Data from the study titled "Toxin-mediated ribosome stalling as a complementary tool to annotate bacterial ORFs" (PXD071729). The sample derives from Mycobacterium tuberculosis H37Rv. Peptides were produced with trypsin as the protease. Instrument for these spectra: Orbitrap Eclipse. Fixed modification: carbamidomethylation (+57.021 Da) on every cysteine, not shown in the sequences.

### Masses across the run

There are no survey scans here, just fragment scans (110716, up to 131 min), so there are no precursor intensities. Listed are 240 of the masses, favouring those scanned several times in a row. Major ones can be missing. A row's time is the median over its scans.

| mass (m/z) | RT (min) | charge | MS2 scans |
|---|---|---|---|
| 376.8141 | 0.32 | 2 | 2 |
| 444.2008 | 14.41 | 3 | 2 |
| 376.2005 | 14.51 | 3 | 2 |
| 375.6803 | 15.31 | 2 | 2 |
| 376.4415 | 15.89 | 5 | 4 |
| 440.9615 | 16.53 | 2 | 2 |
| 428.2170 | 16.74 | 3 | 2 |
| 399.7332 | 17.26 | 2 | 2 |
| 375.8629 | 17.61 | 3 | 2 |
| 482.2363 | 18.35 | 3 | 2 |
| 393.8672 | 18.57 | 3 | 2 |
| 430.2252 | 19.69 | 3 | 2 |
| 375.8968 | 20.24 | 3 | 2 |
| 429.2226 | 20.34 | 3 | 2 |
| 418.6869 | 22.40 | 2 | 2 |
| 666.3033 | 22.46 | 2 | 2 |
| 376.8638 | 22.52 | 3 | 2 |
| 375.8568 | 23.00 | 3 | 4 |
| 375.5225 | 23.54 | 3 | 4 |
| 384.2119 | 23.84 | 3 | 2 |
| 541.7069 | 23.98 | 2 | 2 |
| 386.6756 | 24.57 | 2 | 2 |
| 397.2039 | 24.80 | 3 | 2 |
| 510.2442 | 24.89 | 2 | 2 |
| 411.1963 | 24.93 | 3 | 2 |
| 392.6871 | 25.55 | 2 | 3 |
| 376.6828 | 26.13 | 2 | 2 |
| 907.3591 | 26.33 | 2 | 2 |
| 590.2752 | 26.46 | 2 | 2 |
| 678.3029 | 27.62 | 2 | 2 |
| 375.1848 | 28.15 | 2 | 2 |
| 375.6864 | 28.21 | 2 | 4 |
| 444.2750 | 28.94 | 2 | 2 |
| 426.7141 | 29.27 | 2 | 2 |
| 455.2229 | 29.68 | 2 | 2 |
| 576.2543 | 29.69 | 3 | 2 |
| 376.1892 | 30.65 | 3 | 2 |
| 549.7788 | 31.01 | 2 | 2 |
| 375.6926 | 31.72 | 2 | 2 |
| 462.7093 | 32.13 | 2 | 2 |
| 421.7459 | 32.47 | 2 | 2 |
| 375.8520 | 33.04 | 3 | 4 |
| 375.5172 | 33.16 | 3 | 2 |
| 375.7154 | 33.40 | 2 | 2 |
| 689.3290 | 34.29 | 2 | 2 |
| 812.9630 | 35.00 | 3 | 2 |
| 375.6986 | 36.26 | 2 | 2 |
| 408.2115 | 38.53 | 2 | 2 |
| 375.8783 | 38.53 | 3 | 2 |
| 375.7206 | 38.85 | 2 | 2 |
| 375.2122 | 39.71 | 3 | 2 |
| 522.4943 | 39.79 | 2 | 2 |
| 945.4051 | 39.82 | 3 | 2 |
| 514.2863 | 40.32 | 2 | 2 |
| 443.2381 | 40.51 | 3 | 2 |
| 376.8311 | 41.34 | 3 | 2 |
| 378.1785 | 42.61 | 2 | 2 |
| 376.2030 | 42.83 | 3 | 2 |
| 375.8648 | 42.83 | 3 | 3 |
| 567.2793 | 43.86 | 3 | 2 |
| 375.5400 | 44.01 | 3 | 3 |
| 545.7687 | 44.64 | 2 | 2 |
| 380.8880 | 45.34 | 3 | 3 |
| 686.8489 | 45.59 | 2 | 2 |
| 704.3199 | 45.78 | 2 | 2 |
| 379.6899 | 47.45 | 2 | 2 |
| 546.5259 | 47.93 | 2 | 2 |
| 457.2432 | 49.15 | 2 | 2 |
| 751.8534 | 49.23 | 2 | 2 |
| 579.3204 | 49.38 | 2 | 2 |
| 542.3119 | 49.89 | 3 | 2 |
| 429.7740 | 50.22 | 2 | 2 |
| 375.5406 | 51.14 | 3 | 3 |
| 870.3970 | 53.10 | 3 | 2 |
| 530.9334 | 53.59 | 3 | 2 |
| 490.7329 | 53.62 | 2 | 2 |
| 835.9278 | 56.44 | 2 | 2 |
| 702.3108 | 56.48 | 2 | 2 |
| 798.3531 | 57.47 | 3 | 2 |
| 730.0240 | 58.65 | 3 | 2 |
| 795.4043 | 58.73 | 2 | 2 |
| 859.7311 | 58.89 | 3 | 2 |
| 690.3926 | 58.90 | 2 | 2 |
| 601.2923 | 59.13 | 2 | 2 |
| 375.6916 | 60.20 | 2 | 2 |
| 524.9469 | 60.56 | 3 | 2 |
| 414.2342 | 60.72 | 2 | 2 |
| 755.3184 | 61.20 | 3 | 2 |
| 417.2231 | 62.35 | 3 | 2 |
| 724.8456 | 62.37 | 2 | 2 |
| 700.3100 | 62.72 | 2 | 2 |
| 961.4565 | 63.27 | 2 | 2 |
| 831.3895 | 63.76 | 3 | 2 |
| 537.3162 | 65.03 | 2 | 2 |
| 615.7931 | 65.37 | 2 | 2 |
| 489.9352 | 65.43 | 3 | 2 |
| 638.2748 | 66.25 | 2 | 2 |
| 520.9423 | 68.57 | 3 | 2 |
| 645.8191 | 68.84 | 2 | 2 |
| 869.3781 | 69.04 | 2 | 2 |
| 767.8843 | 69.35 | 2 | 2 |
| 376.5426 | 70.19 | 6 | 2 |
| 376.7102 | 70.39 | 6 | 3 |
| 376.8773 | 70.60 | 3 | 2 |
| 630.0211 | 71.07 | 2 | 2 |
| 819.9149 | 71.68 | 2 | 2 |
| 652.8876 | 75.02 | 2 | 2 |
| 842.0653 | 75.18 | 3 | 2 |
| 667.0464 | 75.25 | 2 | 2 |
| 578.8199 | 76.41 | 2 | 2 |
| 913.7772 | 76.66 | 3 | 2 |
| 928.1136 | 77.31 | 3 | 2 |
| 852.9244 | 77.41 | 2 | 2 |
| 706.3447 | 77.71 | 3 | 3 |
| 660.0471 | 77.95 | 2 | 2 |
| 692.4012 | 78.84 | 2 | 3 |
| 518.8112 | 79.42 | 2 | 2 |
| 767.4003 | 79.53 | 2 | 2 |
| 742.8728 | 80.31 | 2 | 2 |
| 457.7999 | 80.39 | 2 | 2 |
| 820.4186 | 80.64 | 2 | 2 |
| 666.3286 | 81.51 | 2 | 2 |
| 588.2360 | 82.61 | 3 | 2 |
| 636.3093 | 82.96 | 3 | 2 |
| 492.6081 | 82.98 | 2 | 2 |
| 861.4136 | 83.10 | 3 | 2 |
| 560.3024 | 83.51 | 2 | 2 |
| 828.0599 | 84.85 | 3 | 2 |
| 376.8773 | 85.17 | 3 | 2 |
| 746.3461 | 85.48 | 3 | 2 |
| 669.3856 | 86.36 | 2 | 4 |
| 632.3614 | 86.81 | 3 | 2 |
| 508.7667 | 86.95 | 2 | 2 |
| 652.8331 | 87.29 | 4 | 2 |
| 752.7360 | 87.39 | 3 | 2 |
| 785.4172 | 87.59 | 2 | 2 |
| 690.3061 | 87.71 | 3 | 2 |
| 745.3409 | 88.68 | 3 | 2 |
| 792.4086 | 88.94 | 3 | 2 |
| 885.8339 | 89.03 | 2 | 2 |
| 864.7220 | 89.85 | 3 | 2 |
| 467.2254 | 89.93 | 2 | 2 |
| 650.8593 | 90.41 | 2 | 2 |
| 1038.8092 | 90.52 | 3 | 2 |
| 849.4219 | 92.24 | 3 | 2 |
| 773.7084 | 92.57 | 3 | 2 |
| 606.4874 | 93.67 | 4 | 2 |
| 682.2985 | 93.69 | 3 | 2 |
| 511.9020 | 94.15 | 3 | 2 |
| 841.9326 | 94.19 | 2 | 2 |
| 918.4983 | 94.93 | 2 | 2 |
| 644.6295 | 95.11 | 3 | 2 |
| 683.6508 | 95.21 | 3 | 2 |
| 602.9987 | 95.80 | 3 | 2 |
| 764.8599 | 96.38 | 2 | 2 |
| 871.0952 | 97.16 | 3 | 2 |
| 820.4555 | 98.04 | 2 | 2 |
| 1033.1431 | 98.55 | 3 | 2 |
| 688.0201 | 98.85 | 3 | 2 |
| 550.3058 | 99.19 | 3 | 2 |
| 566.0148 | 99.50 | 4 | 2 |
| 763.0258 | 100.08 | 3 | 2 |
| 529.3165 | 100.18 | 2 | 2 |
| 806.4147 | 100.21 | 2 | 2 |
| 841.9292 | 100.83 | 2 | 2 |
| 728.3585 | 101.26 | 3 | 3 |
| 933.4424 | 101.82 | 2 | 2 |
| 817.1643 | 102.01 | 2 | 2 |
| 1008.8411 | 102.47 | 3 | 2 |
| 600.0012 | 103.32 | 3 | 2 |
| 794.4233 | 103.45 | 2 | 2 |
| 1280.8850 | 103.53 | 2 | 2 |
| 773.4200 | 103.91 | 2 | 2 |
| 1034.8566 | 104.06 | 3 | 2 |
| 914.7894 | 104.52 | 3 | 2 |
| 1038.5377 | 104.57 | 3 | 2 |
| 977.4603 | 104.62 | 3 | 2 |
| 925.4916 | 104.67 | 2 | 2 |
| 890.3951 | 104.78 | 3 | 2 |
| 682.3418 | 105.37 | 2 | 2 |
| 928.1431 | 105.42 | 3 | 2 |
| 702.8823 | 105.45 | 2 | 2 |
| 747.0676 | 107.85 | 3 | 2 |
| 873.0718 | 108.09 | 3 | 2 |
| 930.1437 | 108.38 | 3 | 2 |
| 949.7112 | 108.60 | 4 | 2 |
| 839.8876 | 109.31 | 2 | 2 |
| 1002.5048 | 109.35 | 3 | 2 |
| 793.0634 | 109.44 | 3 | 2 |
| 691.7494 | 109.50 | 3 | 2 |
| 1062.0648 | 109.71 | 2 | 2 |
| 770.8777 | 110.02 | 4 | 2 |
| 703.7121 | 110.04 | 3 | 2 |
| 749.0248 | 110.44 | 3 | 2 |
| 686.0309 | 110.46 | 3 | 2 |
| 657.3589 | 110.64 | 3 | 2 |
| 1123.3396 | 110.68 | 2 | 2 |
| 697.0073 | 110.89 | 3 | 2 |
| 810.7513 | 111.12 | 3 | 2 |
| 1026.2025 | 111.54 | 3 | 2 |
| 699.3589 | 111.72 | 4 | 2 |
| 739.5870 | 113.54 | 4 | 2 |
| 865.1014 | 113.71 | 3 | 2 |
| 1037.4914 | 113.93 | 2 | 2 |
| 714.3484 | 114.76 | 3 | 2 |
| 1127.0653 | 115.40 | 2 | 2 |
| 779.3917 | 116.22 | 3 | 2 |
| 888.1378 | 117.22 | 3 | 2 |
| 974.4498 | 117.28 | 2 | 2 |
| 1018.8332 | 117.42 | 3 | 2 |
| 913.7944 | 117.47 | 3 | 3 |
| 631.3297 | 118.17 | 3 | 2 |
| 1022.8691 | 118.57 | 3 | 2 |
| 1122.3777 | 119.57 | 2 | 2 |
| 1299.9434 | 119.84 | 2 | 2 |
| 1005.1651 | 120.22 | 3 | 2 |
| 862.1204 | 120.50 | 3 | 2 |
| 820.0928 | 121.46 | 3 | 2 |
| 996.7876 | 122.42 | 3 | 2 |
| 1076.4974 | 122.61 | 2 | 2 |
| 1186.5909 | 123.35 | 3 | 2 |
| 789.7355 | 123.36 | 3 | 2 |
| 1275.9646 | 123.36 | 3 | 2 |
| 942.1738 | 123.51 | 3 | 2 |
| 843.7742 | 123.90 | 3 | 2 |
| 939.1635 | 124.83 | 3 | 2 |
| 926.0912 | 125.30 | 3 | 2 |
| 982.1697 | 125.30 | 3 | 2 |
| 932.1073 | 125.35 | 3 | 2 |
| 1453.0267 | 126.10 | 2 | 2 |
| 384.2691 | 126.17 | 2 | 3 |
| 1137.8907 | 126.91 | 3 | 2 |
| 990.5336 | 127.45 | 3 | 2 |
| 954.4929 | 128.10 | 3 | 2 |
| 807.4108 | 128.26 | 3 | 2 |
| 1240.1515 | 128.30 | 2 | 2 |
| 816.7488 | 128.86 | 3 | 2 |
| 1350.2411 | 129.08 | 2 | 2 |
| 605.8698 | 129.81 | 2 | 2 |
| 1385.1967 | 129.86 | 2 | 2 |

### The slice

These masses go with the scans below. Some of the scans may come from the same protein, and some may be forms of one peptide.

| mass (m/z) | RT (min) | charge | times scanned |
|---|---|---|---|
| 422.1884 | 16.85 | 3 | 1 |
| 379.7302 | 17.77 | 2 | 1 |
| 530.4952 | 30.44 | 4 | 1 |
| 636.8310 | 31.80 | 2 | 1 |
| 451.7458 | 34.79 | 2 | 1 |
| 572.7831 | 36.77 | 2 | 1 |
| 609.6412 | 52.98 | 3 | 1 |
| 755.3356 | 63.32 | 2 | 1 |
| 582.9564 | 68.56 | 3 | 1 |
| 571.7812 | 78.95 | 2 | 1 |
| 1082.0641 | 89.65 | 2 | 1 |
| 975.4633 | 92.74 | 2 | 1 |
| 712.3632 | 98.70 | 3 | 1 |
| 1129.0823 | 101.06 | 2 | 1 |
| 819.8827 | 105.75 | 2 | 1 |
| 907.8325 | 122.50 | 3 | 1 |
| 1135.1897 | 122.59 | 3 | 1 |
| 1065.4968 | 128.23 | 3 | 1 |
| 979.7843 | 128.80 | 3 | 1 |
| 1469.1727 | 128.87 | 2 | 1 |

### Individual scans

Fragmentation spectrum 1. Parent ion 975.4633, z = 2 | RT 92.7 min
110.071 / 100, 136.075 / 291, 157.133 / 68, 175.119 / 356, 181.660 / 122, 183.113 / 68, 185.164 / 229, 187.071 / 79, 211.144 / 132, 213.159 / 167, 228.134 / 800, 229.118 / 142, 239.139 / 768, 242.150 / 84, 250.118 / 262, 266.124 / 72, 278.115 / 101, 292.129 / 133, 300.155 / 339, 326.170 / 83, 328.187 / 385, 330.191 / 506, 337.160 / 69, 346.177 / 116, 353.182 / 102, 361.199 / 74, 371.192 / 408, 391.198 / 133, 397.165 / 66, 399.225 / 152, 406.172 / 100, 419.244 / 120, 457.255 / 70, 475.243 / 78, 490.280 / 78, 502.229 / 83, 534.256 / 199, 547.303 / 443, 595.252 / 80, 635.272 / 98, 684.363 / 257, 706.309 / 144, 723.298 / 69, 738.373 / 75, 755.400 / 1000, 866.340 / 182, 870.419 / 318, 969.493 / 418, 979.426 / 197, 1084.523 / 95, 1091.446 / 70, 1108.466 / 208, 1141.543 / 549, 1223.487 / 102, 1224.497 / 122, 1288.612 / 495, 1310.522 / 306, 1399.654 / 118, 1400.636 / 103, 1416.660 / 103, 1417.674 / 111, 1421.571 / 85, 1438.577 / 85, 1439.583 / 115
Peptide call: [Acetyl]-TINYQFGDVDAHGAMIR
Reliability: confident, 99%
Not ruled out: n/a
Peak identities: 755.400 (y7); 228.134 (int IN); 239.139 (b2-18); 1141.543 (y11); 1288.612 (y12); 547.303 (y5); 969.493 (y9); 371.192 (b3); 175.119 (y1); 870.419 (y8); 136.075 (imm(Y)); 250.118 (int NY-28); 684.363 (y6); 534.256 (b4); 292.129 (int YQ); 391.198 (int INY); 419.244 (y3); 1399.654 (y13-17); 1417.674 (y13 13C); 1416.660 (y13); 353.182 (b3-18); 278.115 (int NY); 110.071 (imm(H)); 406.172 (int NYQ); 1084.523 (y10); 187.071 (int DA); 490.280 (y4); 738.373 (y7-17); 266.124 (int AHG); 337.160 (int AHGA); 397.165 (int HGAM)
Likely also present: VLDALQSDELCACNWR, charge 2, m/z 975.45; its peaks: 213.159 (b2); 328.187 (b3); 361.199 (y2); 399.225 (b4); 475.243 (y3); 635.272 (y4); 706.309 (y5); 866.340 (y6); 979.426 (y7); 1108.466 (y8); 1223.487 (y9); 1310.522 (y10); 1438.577 (y11)

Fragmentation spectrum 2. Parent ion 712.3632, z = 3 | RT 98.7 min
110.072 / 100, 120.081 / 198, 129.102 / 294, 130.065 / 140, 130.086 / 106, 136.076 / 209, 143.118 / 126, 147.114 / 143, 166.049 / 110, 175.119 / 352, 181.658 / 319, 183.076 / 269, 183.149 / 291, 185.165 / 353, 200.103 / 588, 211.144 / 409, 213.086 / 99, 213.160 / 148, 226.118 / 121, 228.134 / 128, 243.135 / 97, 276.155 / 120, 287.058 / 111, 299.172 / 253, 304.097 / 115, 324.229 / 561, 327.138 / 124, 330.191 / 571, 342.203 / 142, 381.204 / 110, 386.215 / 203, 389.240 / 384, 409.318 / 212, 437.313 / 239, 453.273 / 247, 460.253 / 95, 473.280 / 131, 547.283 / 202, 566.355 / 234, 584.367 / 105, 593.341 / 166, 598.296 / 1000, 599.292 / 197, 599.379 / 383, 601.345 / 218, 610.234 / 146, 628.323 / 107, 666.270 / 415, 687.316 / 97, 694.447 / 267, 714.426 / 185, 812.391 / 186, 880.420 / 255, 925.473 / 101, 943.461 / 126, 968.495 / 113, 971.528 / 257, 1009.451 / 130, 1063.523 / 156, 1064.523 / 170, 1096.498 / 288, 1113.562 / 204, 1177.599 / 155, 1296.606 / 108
Peptide call: AQVMGDLDKLTGNMISNQAK as its M+1 isotope
Reliability: fairly confident, 85%
Not ruled out: n/a
Peak identities: 200.103 (b2); 129.102 (y1-18); 183.076 (b2-17); 299.172 (b3); 547.283 (y5); 1064.523 (y10 13C); 1063.523 (y10); 147.114 (y1); 130.086 (y1-17); 460.253 (y4)

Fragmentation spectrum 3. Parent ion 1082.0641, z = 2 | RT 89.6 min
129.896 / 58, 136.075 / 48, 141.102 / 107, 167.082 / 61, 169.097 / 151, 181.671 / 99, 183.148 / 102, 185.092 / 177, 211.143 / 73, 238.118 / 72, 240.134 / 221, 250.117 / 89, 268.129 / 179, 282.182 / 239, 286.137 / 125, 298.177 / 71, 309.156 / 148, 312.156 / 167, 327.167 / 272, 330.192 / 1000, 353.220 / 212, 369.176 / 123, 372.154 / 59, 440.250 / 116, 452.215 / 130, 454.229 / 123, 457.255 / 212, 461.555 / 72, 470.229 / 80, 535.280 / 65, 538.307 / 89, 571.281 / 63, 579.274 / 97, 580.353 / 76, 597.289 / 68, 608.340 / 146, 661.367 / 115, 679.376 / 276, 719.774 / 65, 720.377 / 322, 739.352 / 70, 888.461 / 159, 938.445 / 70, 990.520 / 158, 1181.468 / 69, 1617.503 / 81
Peptide call: no confident match

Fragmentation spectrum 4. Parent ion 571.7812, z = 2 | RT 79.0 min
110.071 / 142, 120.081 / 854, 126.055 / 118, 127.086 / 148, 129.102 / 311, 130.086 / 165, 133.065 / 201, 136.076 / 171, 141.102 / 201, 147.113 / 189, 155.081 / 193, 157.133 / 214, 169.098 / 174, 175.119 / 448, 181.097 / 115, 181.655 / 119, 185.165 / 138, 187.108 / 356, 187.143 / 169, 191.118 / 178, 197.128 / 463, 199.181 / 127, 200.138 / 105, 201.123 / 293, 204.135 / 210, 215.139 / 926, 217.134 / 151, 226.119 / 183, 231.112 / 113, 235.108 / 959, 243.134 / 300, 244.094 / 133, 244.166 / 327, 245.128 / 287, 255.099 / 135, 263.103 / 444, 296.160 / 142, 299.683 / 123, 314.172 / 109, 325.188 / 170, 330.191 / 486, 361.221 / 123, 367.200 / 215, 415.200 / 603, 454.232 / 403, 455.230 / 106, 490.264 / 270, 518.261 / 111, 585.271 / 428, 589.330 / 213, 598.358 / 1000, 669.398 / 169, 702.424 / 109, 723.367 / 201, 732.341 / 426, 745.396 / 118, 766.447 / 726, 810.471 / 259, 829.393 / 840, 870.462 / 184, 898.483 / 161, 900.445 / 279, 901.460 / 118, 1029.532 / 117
Peptide call: EIAPFMSYGK
Reliability: confident, 99%
Not ruled out: n/a
Peak identities: 215.139 (a2); 120.081 (imm(F)); 829.393 (y7); 415.200 (y7^2); 585.271 (y5); 732.341 (y6); 454.232 (y4); 187.108 (y2-17); 129.102 (y1-18); 243.134 (b2); 367.200 (y3); 204.135 (y2); 147.113 (y1); 136.076 (imm(Y)); 130.086 (y1-17); 296.160 (b3-18); 314.172 (b3)

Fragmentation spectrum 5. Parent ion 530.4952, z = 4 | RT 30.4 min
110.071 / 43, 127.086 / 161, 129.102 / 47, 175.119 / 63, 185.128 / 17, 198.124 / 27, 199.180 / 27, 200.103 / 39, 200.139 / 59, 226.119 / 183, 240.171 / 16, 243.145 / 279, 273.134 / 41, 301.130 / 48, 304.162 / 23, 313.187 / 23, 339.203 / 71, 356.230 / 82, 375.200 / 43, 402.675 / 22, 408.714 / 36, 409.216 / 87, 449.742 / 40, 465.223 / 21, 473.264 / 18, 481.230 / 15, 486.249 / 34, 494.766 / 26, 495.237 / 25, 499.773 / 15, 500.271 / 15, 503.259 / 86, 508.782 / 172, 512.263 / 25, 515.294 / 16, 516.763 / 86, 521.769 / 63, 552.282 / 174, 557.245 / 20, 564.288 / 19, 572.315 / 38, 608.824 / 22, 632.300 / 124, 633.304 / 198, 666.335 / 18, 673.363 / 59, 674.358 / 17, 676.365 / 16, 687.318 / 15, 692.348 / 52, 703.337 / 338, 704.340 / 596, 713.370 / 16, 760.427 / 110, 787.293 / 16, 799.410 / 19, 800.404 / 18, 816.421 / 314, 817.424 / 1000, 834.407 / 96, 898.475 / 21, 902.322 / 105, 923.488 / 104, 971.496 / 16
Peptide call: RGGGGGDDDDIAGSTAAGQERR as its M+1 isotope
Reliability: fairly confident, 90%
Not ruled out: n/a
Peak identities: 552.282 (y11^2); 902.322 (b10); 516.763 (y10^2); 175.119 (y1); 608.824 (y12^2); 557.245 (b7); 666.335 (y13^2); 787.293 (b9)

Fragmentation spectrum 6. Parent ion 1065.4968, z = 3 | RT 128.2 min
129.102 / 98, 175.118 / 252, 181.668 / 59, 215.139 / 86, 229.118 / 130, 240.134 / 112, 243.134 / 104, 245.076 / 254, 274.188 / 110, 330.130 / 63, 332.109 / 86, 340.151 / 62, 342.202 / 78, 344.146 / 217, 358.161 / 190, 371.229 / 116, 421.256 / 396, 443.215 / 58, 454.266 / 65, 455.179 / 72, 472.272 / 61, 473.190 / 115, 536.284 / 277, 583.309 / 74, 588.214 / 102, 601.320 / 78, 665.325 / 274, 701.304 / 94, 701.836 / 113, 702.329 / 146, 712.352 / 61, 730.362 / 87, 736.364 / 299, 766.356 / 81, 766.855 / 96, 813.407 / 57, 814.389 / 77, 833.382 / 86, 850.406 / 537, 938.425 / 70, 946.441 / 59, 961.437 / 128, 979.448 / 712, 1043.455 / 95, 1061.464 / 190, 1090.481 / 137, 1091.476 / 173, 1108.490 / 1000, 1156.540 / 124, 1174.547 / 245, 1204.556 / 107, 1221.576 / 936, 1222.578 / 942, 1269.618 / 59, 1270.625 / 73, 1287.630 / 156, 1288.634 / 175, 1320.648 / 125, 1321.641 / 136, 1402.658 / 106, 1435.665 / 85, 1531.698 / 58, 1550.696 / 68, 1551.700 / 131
Peptide call: EKLTEETDDLLDEIDDVLEENAEDFVR
Reliability: confident, 99%
Not ruled out: n/a
Peak identities: 1108.490 (y9); 1222.578 (y10 13C); 1221.576 (y10); 979.448 (y8); 850.406 (y7); 421.256 (y3); 736.364 (y6); 536.284 (y4); 665.325 (y5); 245.076 (int DE); 175.118 (y1); 1174.547 (b10); 344.146 (int DDL); 1061.464 (b9); 358.161 (int LDE); 1288.634 (b11 13C); 1091.476 (y9-18 13C); 1287.630 (b11); 1090.481 (y9-18); 1321.641 (y11 13C); 229.118 (int DL); 961.437 (y8-18); 1320.648 (y11); 1156.540 (b10-18); 371.229 (b3); 473.190 (int DEID); 701.836 (b12^2); 240.134 (b2-18); 274.188 (y2); 1204.556 (y10-17); 1402.658 (b12); 243.134 (int EI); 766.855 (y13-18^2); 1043.455 (b9-18); 730.362 (b6); 332.109 (int TDD); 215.139 (int LT); 833.382 (y7-17); 1435.665 (y12); 766.356 (b13^2); 342.202 (int DLL); 601.320 (b5); 814.389 (b7-17); 583.309 (b5-18); 1270.625 (b11-18 13C); 1550.696 (y13); 454.266 (b4-18); 330.130 (int DDV); 340.151 (int LDE-18); 712.352 (b6-18); 472.272 (b4); 1269.618 (b11-18); 946.441 (b8); 1531.698 (b13); 443.215 (int IDDV); 813.407 (b7-18)

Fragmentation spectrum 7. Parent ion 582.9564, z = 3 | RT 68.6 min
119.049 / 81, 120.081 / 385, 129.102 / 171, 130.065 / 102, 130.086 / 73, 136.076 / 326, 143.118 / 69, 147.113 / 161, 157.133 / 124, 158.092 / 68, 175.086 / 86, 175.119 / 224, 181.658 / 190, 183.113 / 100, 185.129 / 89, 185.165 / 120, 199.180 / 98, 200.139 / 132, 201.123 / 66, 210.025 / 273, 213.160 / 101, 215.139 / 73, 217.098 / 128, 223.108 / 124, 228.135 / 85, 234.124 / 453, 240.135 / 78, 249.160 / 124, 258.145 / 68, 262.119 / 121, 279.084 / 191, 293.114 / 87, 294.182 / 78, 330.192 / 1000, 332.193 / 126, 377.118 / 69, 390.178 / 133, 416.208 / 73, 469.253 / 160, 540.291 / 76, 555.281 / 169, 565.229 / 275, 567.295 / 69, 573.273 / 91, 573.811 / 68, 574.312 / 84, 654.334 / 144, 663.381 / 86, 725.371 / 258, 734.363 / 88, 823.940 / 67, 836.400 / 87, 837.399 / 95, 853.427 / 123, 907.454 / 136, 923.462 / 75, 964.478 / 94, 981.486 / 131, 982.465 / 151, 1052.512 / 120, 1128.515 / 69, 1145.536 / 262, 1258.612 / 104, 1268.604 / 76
Peptide call: NFQVIYEQANAHGQK
Reliability: confident, 99%
Not ruled out: n/a
Peak identities: 234.124 (a2); 120.081 (imm(F)); 136.076 (imm(Y)); 1145.536 (y10); 725.371 (y7); 129.102 (y1-18); 147.113 (y1); 469.253 (y4); 982.465 (y9); 654.334 (y6); 390.178 (b3); 332.193 (y3); 853.427 (y8); 262.119 (b2); 1258.612 (y11); 573.273 (y10^2); 734.363 (y13-18^2); 836.400 (y8-17); 540.291 (y5); 130.086 (y1-17); 1128.515 (y10-17); 258.145 (y2-17)

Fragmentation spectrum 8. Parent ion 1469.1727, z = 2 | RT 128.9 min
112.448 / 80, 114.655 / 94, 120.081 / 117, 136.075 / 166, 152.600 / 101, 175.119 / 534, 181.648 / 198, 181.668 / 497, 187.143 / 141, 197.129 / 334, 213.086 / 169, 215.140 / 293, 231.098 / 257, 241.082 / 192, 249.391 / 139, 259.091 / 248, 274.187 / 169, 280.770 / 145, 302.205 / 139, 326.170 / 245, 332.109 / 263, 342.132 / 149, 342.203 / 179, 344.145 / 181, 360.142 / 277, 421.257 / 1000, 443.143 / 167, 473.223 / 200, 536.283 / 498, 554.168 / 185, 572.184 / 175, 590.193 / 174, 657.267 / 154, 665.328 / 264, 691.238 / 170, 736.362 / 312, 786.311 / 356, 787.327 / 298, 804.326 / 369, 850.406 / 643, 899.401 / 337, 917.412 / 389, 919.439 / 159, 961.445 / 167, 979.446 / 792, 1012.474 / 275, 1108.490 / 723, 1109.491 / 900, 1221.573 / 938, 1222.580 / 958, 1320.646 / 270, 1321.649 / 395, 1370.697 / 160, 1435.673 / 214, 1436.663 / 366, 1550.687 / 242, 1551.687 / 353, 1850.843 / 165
Relative to scan 6, this peptide measures about 257.14 Da lighter. The peaks in common include scan 6's y6, y7, y8, y9, y10, y11, y12 and y13. Shifted by that mass: that scan's b4 to 215.140 (b2 here), b6 to 473.223 (b4 here), b9 to 804.326 (b7 here), b10 to 917.412 (b8 here).
Peptide call: LTEETDDLLDEIDDVLEENAEDFVR
Reliability: confident, 99%
Not ruled out: n/a
Peak identities: 421.257 (y3); 1222.580 (y10 13C); 1221.573 (y10); 1109.491 (y9 13C); 979.446 (y8); 1108.490 (y9); 850.406 (y7); 175.119 (y1); 536.283 (y4); 1321.649 (y11 13C); 917.412 (b8); 804.326 (b7); 786.311 (b7-18); 1551.687 (y13 13C); 899.401 (b8-18); 197.129 (b2-18); 736.362 (y6); 215.140 (b2); 360.142 (int TEE); 1012.474 (b9-18); 1320.646 (y11); 665.328 (y5); 332.109 (int TDD); 231.098 (int TE); 259.091 (int EE); 326.170 (b3-18); 1550.687 (y13); 1435.673 (y12); 473.223 (b4); 241.082 (int EE-18); 344.145 (int DDL); 342.203 (int DLL); 213.086 (int TE-18); 274.187 (y2); 961.445 (y8-18); 342.132 (int TEE-18); 187.143 (a2); 120.081 (imm(F))

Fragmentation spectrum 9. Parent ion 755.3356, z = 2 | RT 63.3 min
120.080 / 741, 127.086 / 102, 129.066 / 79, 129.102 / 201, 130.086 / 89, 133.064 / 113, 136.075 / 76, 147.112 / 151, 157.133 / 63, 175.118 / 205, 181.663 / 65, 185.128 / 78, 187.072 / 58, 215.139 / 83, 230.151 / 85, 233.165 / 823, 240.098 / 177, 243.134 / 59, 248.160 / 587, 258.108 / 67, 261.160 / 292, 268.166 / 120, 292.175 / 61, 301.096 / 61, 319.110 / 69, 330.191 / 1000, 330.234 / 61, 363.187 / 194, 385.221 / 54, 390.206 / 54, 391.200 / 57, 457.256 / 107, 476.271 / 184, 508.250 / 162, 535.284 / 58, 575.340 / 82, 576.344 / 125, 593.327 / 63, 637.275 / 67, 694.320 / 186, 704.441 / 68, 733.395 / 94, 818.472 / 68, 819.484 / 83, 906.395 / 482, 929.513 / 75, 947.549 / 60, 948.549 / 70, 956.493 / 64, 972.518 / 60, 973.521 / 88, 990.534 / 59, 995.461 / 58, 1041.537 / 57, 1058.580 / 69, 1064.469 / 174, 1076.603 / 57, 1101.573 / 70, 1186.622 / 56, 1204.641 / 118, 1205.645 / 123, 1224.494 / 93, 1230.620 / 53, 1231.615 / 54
Peptide call: ATLCGTPDADAFDR
Reliability: fairly confident, 90%
Not ruled out: n/a
Peak identities: 120.080 (imm(F)); 906.395 (y8); 175.118 (y1); 694.320 (y6); 1064.469 (y10); 508.250 (y4); 268.166 (b3-18); 1224.494 (y11); 319.110 (int CGT); 258.108 (int ADA); 301.096 (int CGT-18)

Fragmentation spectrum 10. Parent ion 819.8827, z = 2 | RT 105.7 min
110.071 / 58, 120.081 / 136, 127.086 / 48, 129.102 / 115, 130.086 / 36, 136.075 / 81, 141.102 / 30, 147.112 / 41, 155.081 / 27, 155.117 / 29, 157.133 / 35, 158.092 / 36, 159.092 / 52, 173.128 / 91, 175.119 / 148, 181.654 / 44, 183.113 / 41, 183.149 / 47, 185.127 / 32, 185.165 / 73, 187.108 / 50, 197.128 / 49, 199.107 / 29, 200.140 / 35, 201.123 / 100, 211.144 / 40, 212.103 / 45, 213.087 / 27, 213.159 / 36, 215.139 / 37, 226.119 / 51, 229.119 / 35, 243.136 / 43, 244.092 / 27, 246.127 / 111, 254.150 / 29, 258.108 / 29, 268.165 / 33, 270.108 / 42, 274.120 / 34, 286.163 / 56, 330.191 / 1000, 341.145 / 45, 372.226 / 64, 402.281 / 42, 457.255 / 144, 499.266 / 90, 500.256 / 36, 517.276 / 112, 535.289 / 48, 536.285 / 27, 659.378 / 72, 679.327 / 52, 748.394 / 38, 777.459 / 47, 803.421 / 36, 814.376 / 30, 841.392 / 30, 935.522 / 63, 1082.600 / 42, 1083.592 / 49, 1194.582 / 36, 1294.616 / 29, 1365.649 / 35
Peptide call: CIATSAWETLEAMR
Reliability: tentative, 60%
Not ruled out: n/a
Peak identities: 175.119 (y1); 246.127 (a2); 159.092 (imm(W)); 158.092 (y1-17); 1365.649 (y12); 274.120 (b2); 1294.616 (y11)

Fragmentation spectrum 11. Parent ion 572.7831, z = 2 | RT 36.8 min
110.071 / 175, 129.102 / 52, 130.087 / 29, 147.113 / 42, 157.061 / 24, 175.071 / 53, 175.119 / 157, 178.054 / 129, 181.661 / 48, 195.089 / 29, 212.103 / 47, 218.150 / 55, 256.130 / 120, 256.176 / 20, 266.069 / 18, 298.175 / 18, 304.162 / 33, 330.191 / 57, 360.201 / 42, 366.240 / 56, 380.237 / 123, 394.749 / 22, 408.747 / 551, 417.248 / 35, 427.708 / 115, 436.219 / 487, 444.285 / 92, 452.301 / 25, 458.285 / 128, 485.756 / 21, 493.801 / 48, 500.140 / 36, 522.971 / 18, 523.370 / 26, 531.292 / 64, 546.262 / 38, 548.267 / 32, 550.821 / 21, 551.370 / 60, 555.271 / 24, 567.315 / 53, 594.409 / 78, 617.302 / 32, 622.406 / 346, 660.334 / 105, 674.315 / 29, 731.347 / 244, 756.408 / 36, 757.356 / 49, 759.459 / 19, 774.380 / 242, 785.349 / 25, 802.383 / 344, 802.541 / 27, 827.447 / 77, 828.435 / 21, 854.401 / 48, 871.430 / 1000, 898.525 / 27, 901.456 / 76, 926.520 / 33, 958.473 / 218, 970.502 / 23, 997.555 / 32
Peptide call: SSVPNENIER
Reliability: confident, 99%
Not ruled out: n/a
Peak identities: 871.430 (y7); 436.219 (y7^2); 774.380 (y6); 175.119 (y1); 256.130 (b3-18); 427.708 (y7-17^2); 660.334 (y5); 531.292 (y4); 175.071 (b2); 757.356 (y6-17); 854.401 (y7-17); 212.103 (int PN); 417.248 (y3); 304.162 (y2); 157.061 (b2-18); 970.502 (y8); 485.756 (y8^2)
Likely also present: RVPVVAHGVAGGAGEGQR, charge 3, m/z 572.98; its peaks: 256.176 (b2); 360.201 (y3); 452.301 (b4); 546.262 (y5); 551.370 (b5); 617.302 (y6); 622.406 (b6); 731.347 (y8); 802.383 (y9); 901.456 (y10); 958.473 (y11)

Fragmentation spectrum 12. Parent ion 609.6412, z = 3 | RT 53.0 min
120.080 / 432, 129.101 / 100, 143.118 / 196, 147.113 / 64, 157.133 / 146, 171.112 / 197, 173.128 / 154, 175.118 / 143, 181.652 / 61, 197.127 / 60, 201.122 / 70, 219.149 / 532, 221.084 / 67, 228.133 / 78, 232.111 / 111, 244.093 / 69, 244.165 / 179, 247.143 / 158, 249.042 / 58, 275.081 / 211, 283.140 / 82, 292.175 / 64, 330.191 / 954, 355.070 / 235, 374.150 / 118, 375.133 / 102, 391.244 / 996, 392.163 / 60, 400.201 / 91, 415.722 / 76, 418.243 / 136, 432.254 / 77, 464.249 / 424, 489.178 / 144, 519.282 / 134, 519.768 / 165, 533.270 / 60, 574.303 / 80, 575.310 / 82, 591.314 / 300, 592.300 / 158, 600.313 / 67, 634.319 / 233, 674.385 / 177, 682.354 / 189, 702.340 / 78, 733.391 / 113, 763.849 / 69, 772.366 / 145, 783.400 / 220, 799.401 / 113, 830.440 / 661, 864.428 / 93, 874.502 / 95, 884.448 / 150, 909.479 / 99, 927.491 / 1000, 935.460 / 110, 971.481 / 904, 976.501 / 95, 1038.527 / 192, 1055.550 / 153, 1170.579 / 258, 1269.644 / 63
Peptide call: VAINCVDQPPVTDRDK
Reliability: confident, 99%
Not ruled out: n/a
Peak identities: 927.491 (y8); 830.440 (y7); 464.249 (y8^2); 1170.579 (y10); 634.319 (y5); 783.400 (b14^2); 171.112 (b2); 143.118 (a2); 1038.527 (y9-17); 519.768 (y9-17^2); 1055.550 (y9); 772.366 (b7); 489.178 (int NCVD); 418.243 (y3); 374.150 (int NCV); 733.391 (y6); 375.133 (int CVD); 129.101 (y1-18); 909.479 (y8-18); 864.428 (y15^2); 415.722 (y7^2); 763.849 (y13-17^2); 147.113 (y1); 1269.644 (y11); 533.270 (y4)

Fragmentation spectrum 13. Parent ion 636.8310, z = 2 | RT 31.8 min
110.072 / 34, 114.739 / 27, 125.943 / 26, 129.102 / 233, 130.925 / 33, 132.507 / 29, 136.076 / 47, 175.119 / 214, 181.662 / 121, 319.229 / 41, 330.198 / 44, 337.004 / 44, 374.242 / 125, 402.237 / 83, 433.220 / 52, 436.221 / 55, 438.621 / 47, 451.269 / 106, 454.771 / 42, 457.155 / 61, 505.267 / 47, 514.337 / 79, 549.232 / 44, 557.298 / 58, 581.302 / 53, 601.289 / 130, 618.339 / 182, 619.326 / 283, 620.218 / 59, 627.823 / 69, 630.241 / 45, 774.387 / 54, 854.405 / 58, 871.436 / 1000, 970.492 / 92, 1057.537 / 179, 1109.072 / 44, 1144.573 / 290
Against scan 11, this peptide measures about 128.10 Da heavier. Shared peaks include scan 11's y1, y6, y7, y7^2 and y8.
Peptide call: KSSVPNENIER
Reliability: confident, 99%
Not ruled out: n/a
Peak identities: 871.436 (y7); 1144.573 (y10); 175.119 (y1); 1057.537 (y9); 374.242 (a4); 970.492 (y8); 402.237 (b4); 627.823 (parent-18^2); 854.405 (y7-17); 436.221 (y7^2); 774.387 (y6)

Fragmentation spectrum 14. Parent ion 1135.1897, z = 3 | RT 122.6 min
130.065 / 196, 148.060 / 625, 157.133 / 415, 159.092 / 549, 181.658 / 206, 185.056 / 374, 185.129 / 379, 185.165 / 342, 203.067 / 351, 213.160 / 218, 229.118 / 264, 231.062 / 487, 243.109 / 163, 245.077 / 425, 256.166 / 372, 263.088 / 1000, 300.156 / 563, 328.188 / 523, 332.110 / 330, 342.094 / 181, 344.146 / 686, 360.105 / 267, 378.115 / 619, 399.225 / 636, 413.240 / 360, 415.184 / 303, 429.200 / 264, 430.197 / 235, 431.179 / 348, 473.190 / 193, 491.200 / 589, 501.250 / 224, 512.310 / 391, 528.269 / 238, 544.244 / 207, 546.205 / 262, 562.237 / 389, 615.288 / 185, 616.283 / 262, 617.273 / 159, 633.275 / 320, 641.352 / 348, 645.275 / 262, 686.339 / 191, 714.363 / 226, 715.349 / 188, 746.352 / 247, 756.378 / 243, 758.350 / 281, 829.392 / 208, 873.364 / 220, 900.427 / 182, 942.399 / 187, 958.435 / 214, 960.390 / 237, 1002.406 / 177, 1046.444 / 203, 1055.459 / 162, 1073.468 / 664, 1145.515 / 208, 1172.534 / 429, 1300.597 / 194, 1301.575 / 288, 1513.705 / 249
Peptide call: LVDALEDSDDVQNVWTNVDVSDEVLAALDDE
Reliability: confident, 99%
Not ruled out: n/a
Peak identities: 263.088 (y2); 344.146 (int DEV); 1073.468 (b10); 399.225 (b4); 148.060 (y1); 378.115 (y3); 491.200 (y4); 300.156 (int DAL); 159.092 (imm(W)); 328.188 (b3); 231.062 (int DD); 1172.534 (b11); 245.077 (y2-18); 157.133 (int AL-28); 512.310 (b5); 562.237 (y5); 185.129 (int AL); 185.056 (int DS-18); 256.166 (int LAA); 413.240 (int EVLA); 203.067 (int DS); 431.179 (int VSDE); 641.352 (b6); 185.165 (a2); 332.110 (int EDS); 633.275 (y6); 415.184 (int ALDD); 360.105 (y3-18); 229.118 (int EV); 429.200 (int DALE); 1513.705 (b14); 746.352 (y7); 756.378 (b7); 430.197 (int TNVD); 501.250 (int NVWT); 213.160 (b2); 958.435 (b9); 1300.597 (b12); 473.190 (y4-18); 243.109 (int QN); 1055.459 (b10-18)

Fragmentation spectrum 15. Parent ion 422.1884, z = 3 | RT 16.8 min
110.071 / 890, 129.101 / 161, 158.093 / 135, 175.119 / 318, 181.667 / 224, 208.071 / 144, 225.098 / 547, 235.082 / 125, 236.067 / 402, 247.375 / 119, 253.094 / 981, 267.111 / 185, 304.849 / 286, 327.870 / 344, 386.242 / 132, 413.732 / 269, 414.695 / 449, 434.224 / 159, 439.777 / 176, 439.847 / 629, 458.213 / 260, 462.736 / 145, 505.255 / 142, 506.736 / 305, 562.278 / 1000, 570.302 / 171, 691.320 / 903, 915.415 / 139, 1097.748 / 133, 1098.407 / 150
Peptide call: DHPSHEGACVR
Reliability: confident, 99%
Not ruled out: n/a
Peak identities: 562.278 (y5); 253.094 (b2); 691.320 (y6); 110.071 (imm(H)); 225.098 (a2); 414.695 (y7^2); 175.119 (y1); 506.736 (y9^2); 458.213 (y8^2); 267.111 (int HE); 434.224 (y3); 505.255 (y4); 915.415 (y8); 158.093 (y1-17); 235.082 (b2-18)

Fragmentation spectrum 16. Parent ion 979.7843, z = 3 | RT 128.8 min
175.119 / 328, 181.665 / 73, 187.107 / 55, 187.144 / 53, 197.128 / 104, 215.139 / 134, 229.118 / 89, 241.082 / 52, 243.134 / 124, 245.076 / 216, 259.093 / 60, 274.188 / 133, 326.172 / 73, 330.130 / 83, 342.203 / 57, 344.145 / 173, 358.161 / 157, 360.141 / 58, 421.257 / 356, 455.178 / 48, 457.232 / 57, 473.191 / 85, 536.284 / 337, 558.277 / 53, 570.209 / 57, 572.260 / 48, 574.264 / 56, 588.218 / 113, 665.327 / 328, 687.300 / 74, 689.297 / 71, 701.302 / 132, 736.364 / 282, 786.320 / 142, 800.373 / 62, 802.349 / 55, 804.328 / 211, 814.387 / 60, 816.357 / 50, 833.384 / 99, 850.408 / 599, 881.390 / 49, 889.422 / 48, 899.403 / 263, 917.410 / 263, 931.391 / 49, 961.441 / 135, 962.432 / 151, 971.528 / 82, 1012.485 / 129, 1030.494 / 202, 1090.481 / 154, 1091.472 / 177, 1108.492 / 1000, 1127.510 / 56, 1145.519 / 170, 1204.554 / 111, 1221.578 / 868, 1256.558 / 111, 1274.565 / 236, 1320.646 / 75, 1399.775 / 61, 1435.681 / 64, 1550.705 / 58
The same neutral mass as scan 8, in a different charge state and at about the same time. The peaks in common include that scan's y5, y6, y7, y9, y10, y11, y12 and y13.
Peptide call: LTEETDDLLDEIDDVLEENAEDFVR
Reliability: confident, 99%
Not ruled out: n/a
Peak identities: 1108.492 (y9); 1221.578 (y10); 850.408 (y7); 421.257 (y3); 536.284 (y4); 665.327 (y5); 175.119 (y1); 736.364 (y6); 917.410 (b8); 899.403 (b8-18); 1274.565 (b11); 245.076 (int DE); 804.328 (b7); 1030.494 (b9); 1091.472 (y9-17); 344.145 (int DDL); 1145.519 (b10); 358.161 (int LDE); 1090.481 (y9-18); 962.432 (y8-17); 786.320 (b7-18); 961.441 (y8-18); 215.139 (b2); 274.188 (y2); 1012.485 (b9-18); 243.134 (int EI); 1256.558 (b11-18); 1204.554 (y10-17); 197.128 (b2-18); 833.384 (y7-17); 229.118 (int DL); 473.191 (int DEID); 330.130 (int DDV); 1320.646 (y11); 326.172 (b3-18); 689.297 (b6); 1435.681 (y12); 259.093 (int EE); 360.141 (int TEE); 1550.705 (y13); 342.203 (int DLL); 457.232 (int DDLL); 1127.510 (b10-18); 187.144 (a2); 241.082 (int EE-18); 889.422 (a8)

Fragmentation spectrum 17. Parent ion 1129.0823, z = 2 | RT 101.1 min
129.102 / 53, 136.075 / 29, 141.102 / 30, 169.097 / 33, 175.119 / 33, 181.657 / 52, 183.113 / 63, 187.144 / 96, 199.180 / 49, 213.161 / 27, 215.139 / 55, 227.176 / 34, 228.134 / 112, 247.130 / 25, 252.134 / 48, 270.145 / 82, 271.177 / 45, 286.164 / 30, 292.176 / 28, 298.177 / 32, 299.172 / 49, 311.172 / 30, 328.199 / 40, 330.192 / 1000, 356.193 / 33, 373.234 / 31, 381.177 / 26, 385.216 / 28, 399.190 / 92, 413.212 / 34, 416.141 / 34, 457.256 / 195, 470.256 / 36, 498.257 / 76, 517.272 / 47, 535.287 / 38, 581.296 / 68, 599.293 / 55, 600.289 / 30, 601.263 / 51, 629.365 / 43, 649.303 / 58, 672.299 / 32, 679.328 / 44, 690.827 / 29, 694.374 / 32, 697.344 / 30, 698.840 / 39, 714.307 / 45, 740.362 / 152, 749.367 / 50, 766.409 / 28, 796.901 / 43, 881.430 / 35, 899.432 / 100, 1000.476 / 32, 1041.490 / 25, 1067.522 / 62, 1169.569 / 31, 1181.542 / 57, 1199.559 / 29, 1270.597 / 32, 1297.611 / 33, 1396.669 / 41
Peptide call: AGVAGGGEDGKPATEVTITSVLLD
Reliability: fairly confident, 90%
Not ruled out: n/a
Peak identities: 740.362 (b17-18^2); 228.134 (b3); 899.432 (b11); 399.190 (int PATE); 270.145 (int PAT); 498.257 (int PATEV); 1067.522 (b13); 649.303 (b15^2); 749.367 (b17^2); 299.172 (b4); 252.134 (int PAT-18); 714.307 (b9); 271.177 (a4); 796.901 (b18-18^2); 1396.669 (b16); 328.199 (a5); 698.840 (b16^2); 413.212 (b6); 1297.611 (b15); 356.193 (b5); 247.130 (y2)

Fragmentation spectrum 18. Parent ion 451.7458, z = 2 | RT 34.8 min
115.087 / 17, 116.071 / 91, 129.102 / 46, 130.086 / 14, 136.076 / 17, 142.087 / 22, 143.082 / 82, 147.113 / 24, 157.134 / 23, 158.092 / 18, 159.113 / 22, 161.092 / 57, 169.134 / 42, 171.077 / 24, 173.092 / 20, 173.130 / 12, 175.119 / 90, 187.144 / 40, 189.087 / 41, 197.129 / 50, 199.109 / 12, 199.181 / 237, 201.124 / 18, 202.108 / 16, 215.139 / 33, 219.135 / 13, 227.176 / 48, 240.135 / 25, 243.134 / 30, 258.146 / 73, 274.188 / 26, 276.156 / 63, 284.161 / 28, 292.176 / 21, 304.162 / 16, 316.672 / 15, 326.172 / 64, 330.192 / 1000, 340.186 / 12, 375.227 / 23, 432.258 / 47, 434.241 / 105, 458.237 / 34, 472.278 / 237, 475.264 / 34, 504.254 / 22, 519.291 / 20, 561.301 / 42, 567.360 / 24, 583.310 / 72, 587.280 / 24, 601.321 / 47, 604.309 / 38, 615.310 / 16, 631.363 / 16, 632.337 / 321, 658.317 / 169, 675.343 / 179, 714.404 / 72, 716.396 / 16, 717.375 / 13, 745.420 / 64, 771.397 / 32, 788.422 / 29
Peptide call: NRAASEVR
Reliability: leaning, 70%
Not ruled out: n/a
Peak identities: 632.337 (y6); 175.119 (y1); 561.301 (y5); 274.188 (y2); 158.092 (y1-17); 615.310 (y6-17); 316.672 (y6^2)

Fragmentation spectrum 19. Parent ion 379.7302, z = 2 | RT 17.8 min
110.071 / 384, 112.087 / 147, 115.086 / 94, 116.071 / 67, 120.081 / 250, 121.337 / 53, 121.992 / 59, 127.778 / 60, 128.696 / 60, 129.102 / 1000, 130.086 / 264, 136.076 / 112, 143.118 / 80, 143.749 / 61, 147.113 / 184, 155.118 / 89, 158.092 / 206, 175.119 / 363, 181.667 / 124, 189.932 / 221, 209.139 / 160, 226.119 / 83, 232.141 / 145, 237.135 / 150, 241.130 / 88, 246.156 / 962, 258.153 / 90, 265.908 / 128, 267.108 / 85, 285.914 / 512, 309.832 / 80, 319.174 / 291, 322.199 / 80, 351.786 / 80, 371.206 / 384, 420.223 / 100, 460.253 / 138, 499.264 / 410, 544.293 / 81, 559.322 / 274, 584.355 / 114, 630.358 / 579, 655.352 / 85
Peptide call: KAVVDAR
Reliability: confident, 98%
Not ruled out: n/a
Peak identities: 246.156 (y2); 630.358 (y6); 175.119 (y1); 559.322 (y5); 158.092 (y1-17); 112.087 (imm(R-17)); 460.253 (y4)

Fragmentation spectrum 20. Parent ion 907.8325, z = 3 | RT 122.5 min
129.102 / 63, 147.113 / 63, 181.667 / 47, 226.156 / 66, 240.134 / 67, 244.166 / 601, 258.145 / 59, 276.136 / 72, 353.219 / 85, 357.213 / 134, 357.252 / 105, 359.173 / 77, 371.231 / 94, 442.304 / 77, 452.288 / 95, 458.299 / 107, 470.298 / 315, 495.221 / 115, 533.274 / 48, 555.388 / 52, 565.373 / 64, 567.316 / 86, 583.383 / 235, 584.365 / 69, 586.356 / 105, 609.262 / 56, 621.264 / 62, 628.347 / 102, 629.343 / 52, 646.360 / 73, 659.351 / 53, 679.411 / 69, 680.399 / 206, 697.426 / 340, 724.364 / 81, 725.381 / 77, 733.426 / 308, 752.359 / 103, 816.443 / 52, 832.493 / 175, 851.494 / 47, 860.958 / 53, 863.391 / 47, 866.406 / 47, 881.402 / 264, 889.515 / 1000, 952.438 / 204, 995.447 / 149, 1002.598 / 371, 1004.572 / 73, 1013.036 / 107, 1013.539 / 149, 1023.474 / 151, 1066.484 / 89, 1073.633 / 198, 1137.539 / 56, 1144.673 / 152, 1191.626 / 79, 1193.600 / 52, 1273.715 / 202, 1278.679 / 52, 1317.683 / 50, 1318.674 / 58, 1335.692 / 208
Peptide call: IGSLVINPGGPGESGIEAALGVFQTLPK
Reliability: confident, 99%
Not ruled out: n/a
Peak identities: 889.515 (y8); 244.166 (y2); 1002.598 (y9); 697.426 (b7); 470.298 (b5); 733.426 (y6); 583.383 (b6); 1335.692 (b15); 680.399 (b7-17); 1273.715 (y12); 1073.633 (y10); 832.493 (y7); 1144.673 (y11); 1013.539 (y21^2 13C); 357.213 (int GSLV); 495.221 (int PGGPGE); 458.299 (y4); 1013.036 (y21^2); 586.356 (y5); 357.252 (y3); 452.288 (b5-18); 371.231 (b4); 353.219 (b4-18); 442.304 (a5); 276.136 (int FQ); 679.411 (b7-18); 240.134 (b3-18); 226.156 (y2-18); 565.373 (b6-18); 129.102 (y1-18); 147.113 (y1); 258.145 (b3); 1318.674 (b15-17); 1278.679 (b14); 555.388 (a6); 1317.683 (b15-18); 851.494 (b9)

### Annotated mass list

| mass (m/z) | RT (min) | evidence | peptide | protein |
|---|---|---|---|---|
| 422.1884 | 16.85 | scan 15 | DHPSHEGACVR | Rv2558 |
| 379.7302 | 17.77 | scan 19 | KAVVDAR | Rv2603c |
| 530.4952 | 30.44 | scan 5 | RGGGGGDDDDIAGSTAAGQERR as its M+1 isotope | pup |
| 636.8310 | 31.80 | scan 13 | KSSVPNENIER | Rv2603c |
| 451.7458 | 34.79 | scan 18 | NRAASEVR (uncertain) | Rv2603c, if the peptide is right |
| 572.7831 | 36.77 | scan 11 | SSVPNENIER | Rv2603c |
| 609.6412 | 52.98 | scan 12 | VAINCVDQPPVTDRDK | hip1 |
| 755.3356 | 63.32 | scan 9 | ATLCGTPDADAFDR | recN |
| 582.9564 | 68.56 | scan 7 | NFQVIYEQANAHGQK | esxL (or a close relative) |
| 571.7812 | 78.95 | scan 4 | EIAPFMSYGK | hip1 |
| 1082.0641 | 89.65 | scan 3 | unknown | - |
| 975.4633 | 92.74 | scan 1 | [Acetyl]-TINYQFGDVDAHGAMIR | esxL (or a close relative) |
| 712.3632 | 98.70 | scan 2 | AQVMGDLDKLTGNMISNQAK as its M+1 isotope | espE |
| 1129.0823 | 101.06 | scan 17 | AGVAGGGEDGKPATEVTITSVLLD | ppiB |
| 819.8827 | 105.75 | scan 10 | CIATSAWETLEAMR (uncertain) | Rv2558, if the peptide is right |
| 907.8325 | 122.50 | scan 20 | IGSLVINPGGPGESGIEAALGVFQTLPK | hip1 |
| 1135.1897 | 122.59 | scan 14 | LVDALEDSDDVQNVWTNVDVSDEVLAALDDE | Rv2603c |
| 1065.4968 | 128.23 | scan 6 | EKLTEETDDLLDEIDDVLEENAEDFVR | pup |
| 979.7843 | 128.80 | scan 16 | LTEETDDLLDEIDDVLEENAEDFVR | pup |
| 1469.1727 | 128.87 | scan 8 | LTEETDDLLDEIDDVLEENAEDFVR | pup |

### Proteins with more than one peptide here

- Scans 1 and 7: 2 peptides of ESAT-6-like protein EsxL (esxL, P9WNJ5). These scans cover residues 2-18 and 60-74 of its 94 residues. Each could also come from a close relative.
- Scans 4, 12 and 20: 3 peptides of Serine protease Hip1 (hip1, P9WHR3). These scans cover residues 101-128, 389-404 and 414-423 of its 520 residues.
- Scans 5, 6, 8 and 16: 3 peptides of Prokaryotic ubiquitin-like protein Pup (pup, P9WHN5). These scans cover residues 8-56 of its 64 residues.
- Scans 11, 13, 14 and 19: 4 peptides of Probable transcriptional regulatory protein Rv2603c (Rv2603c, P9WGA5). These scans cover residues 14-20, 58-68 and 221-251 of its 251 residues. Scan 18 may belong here too.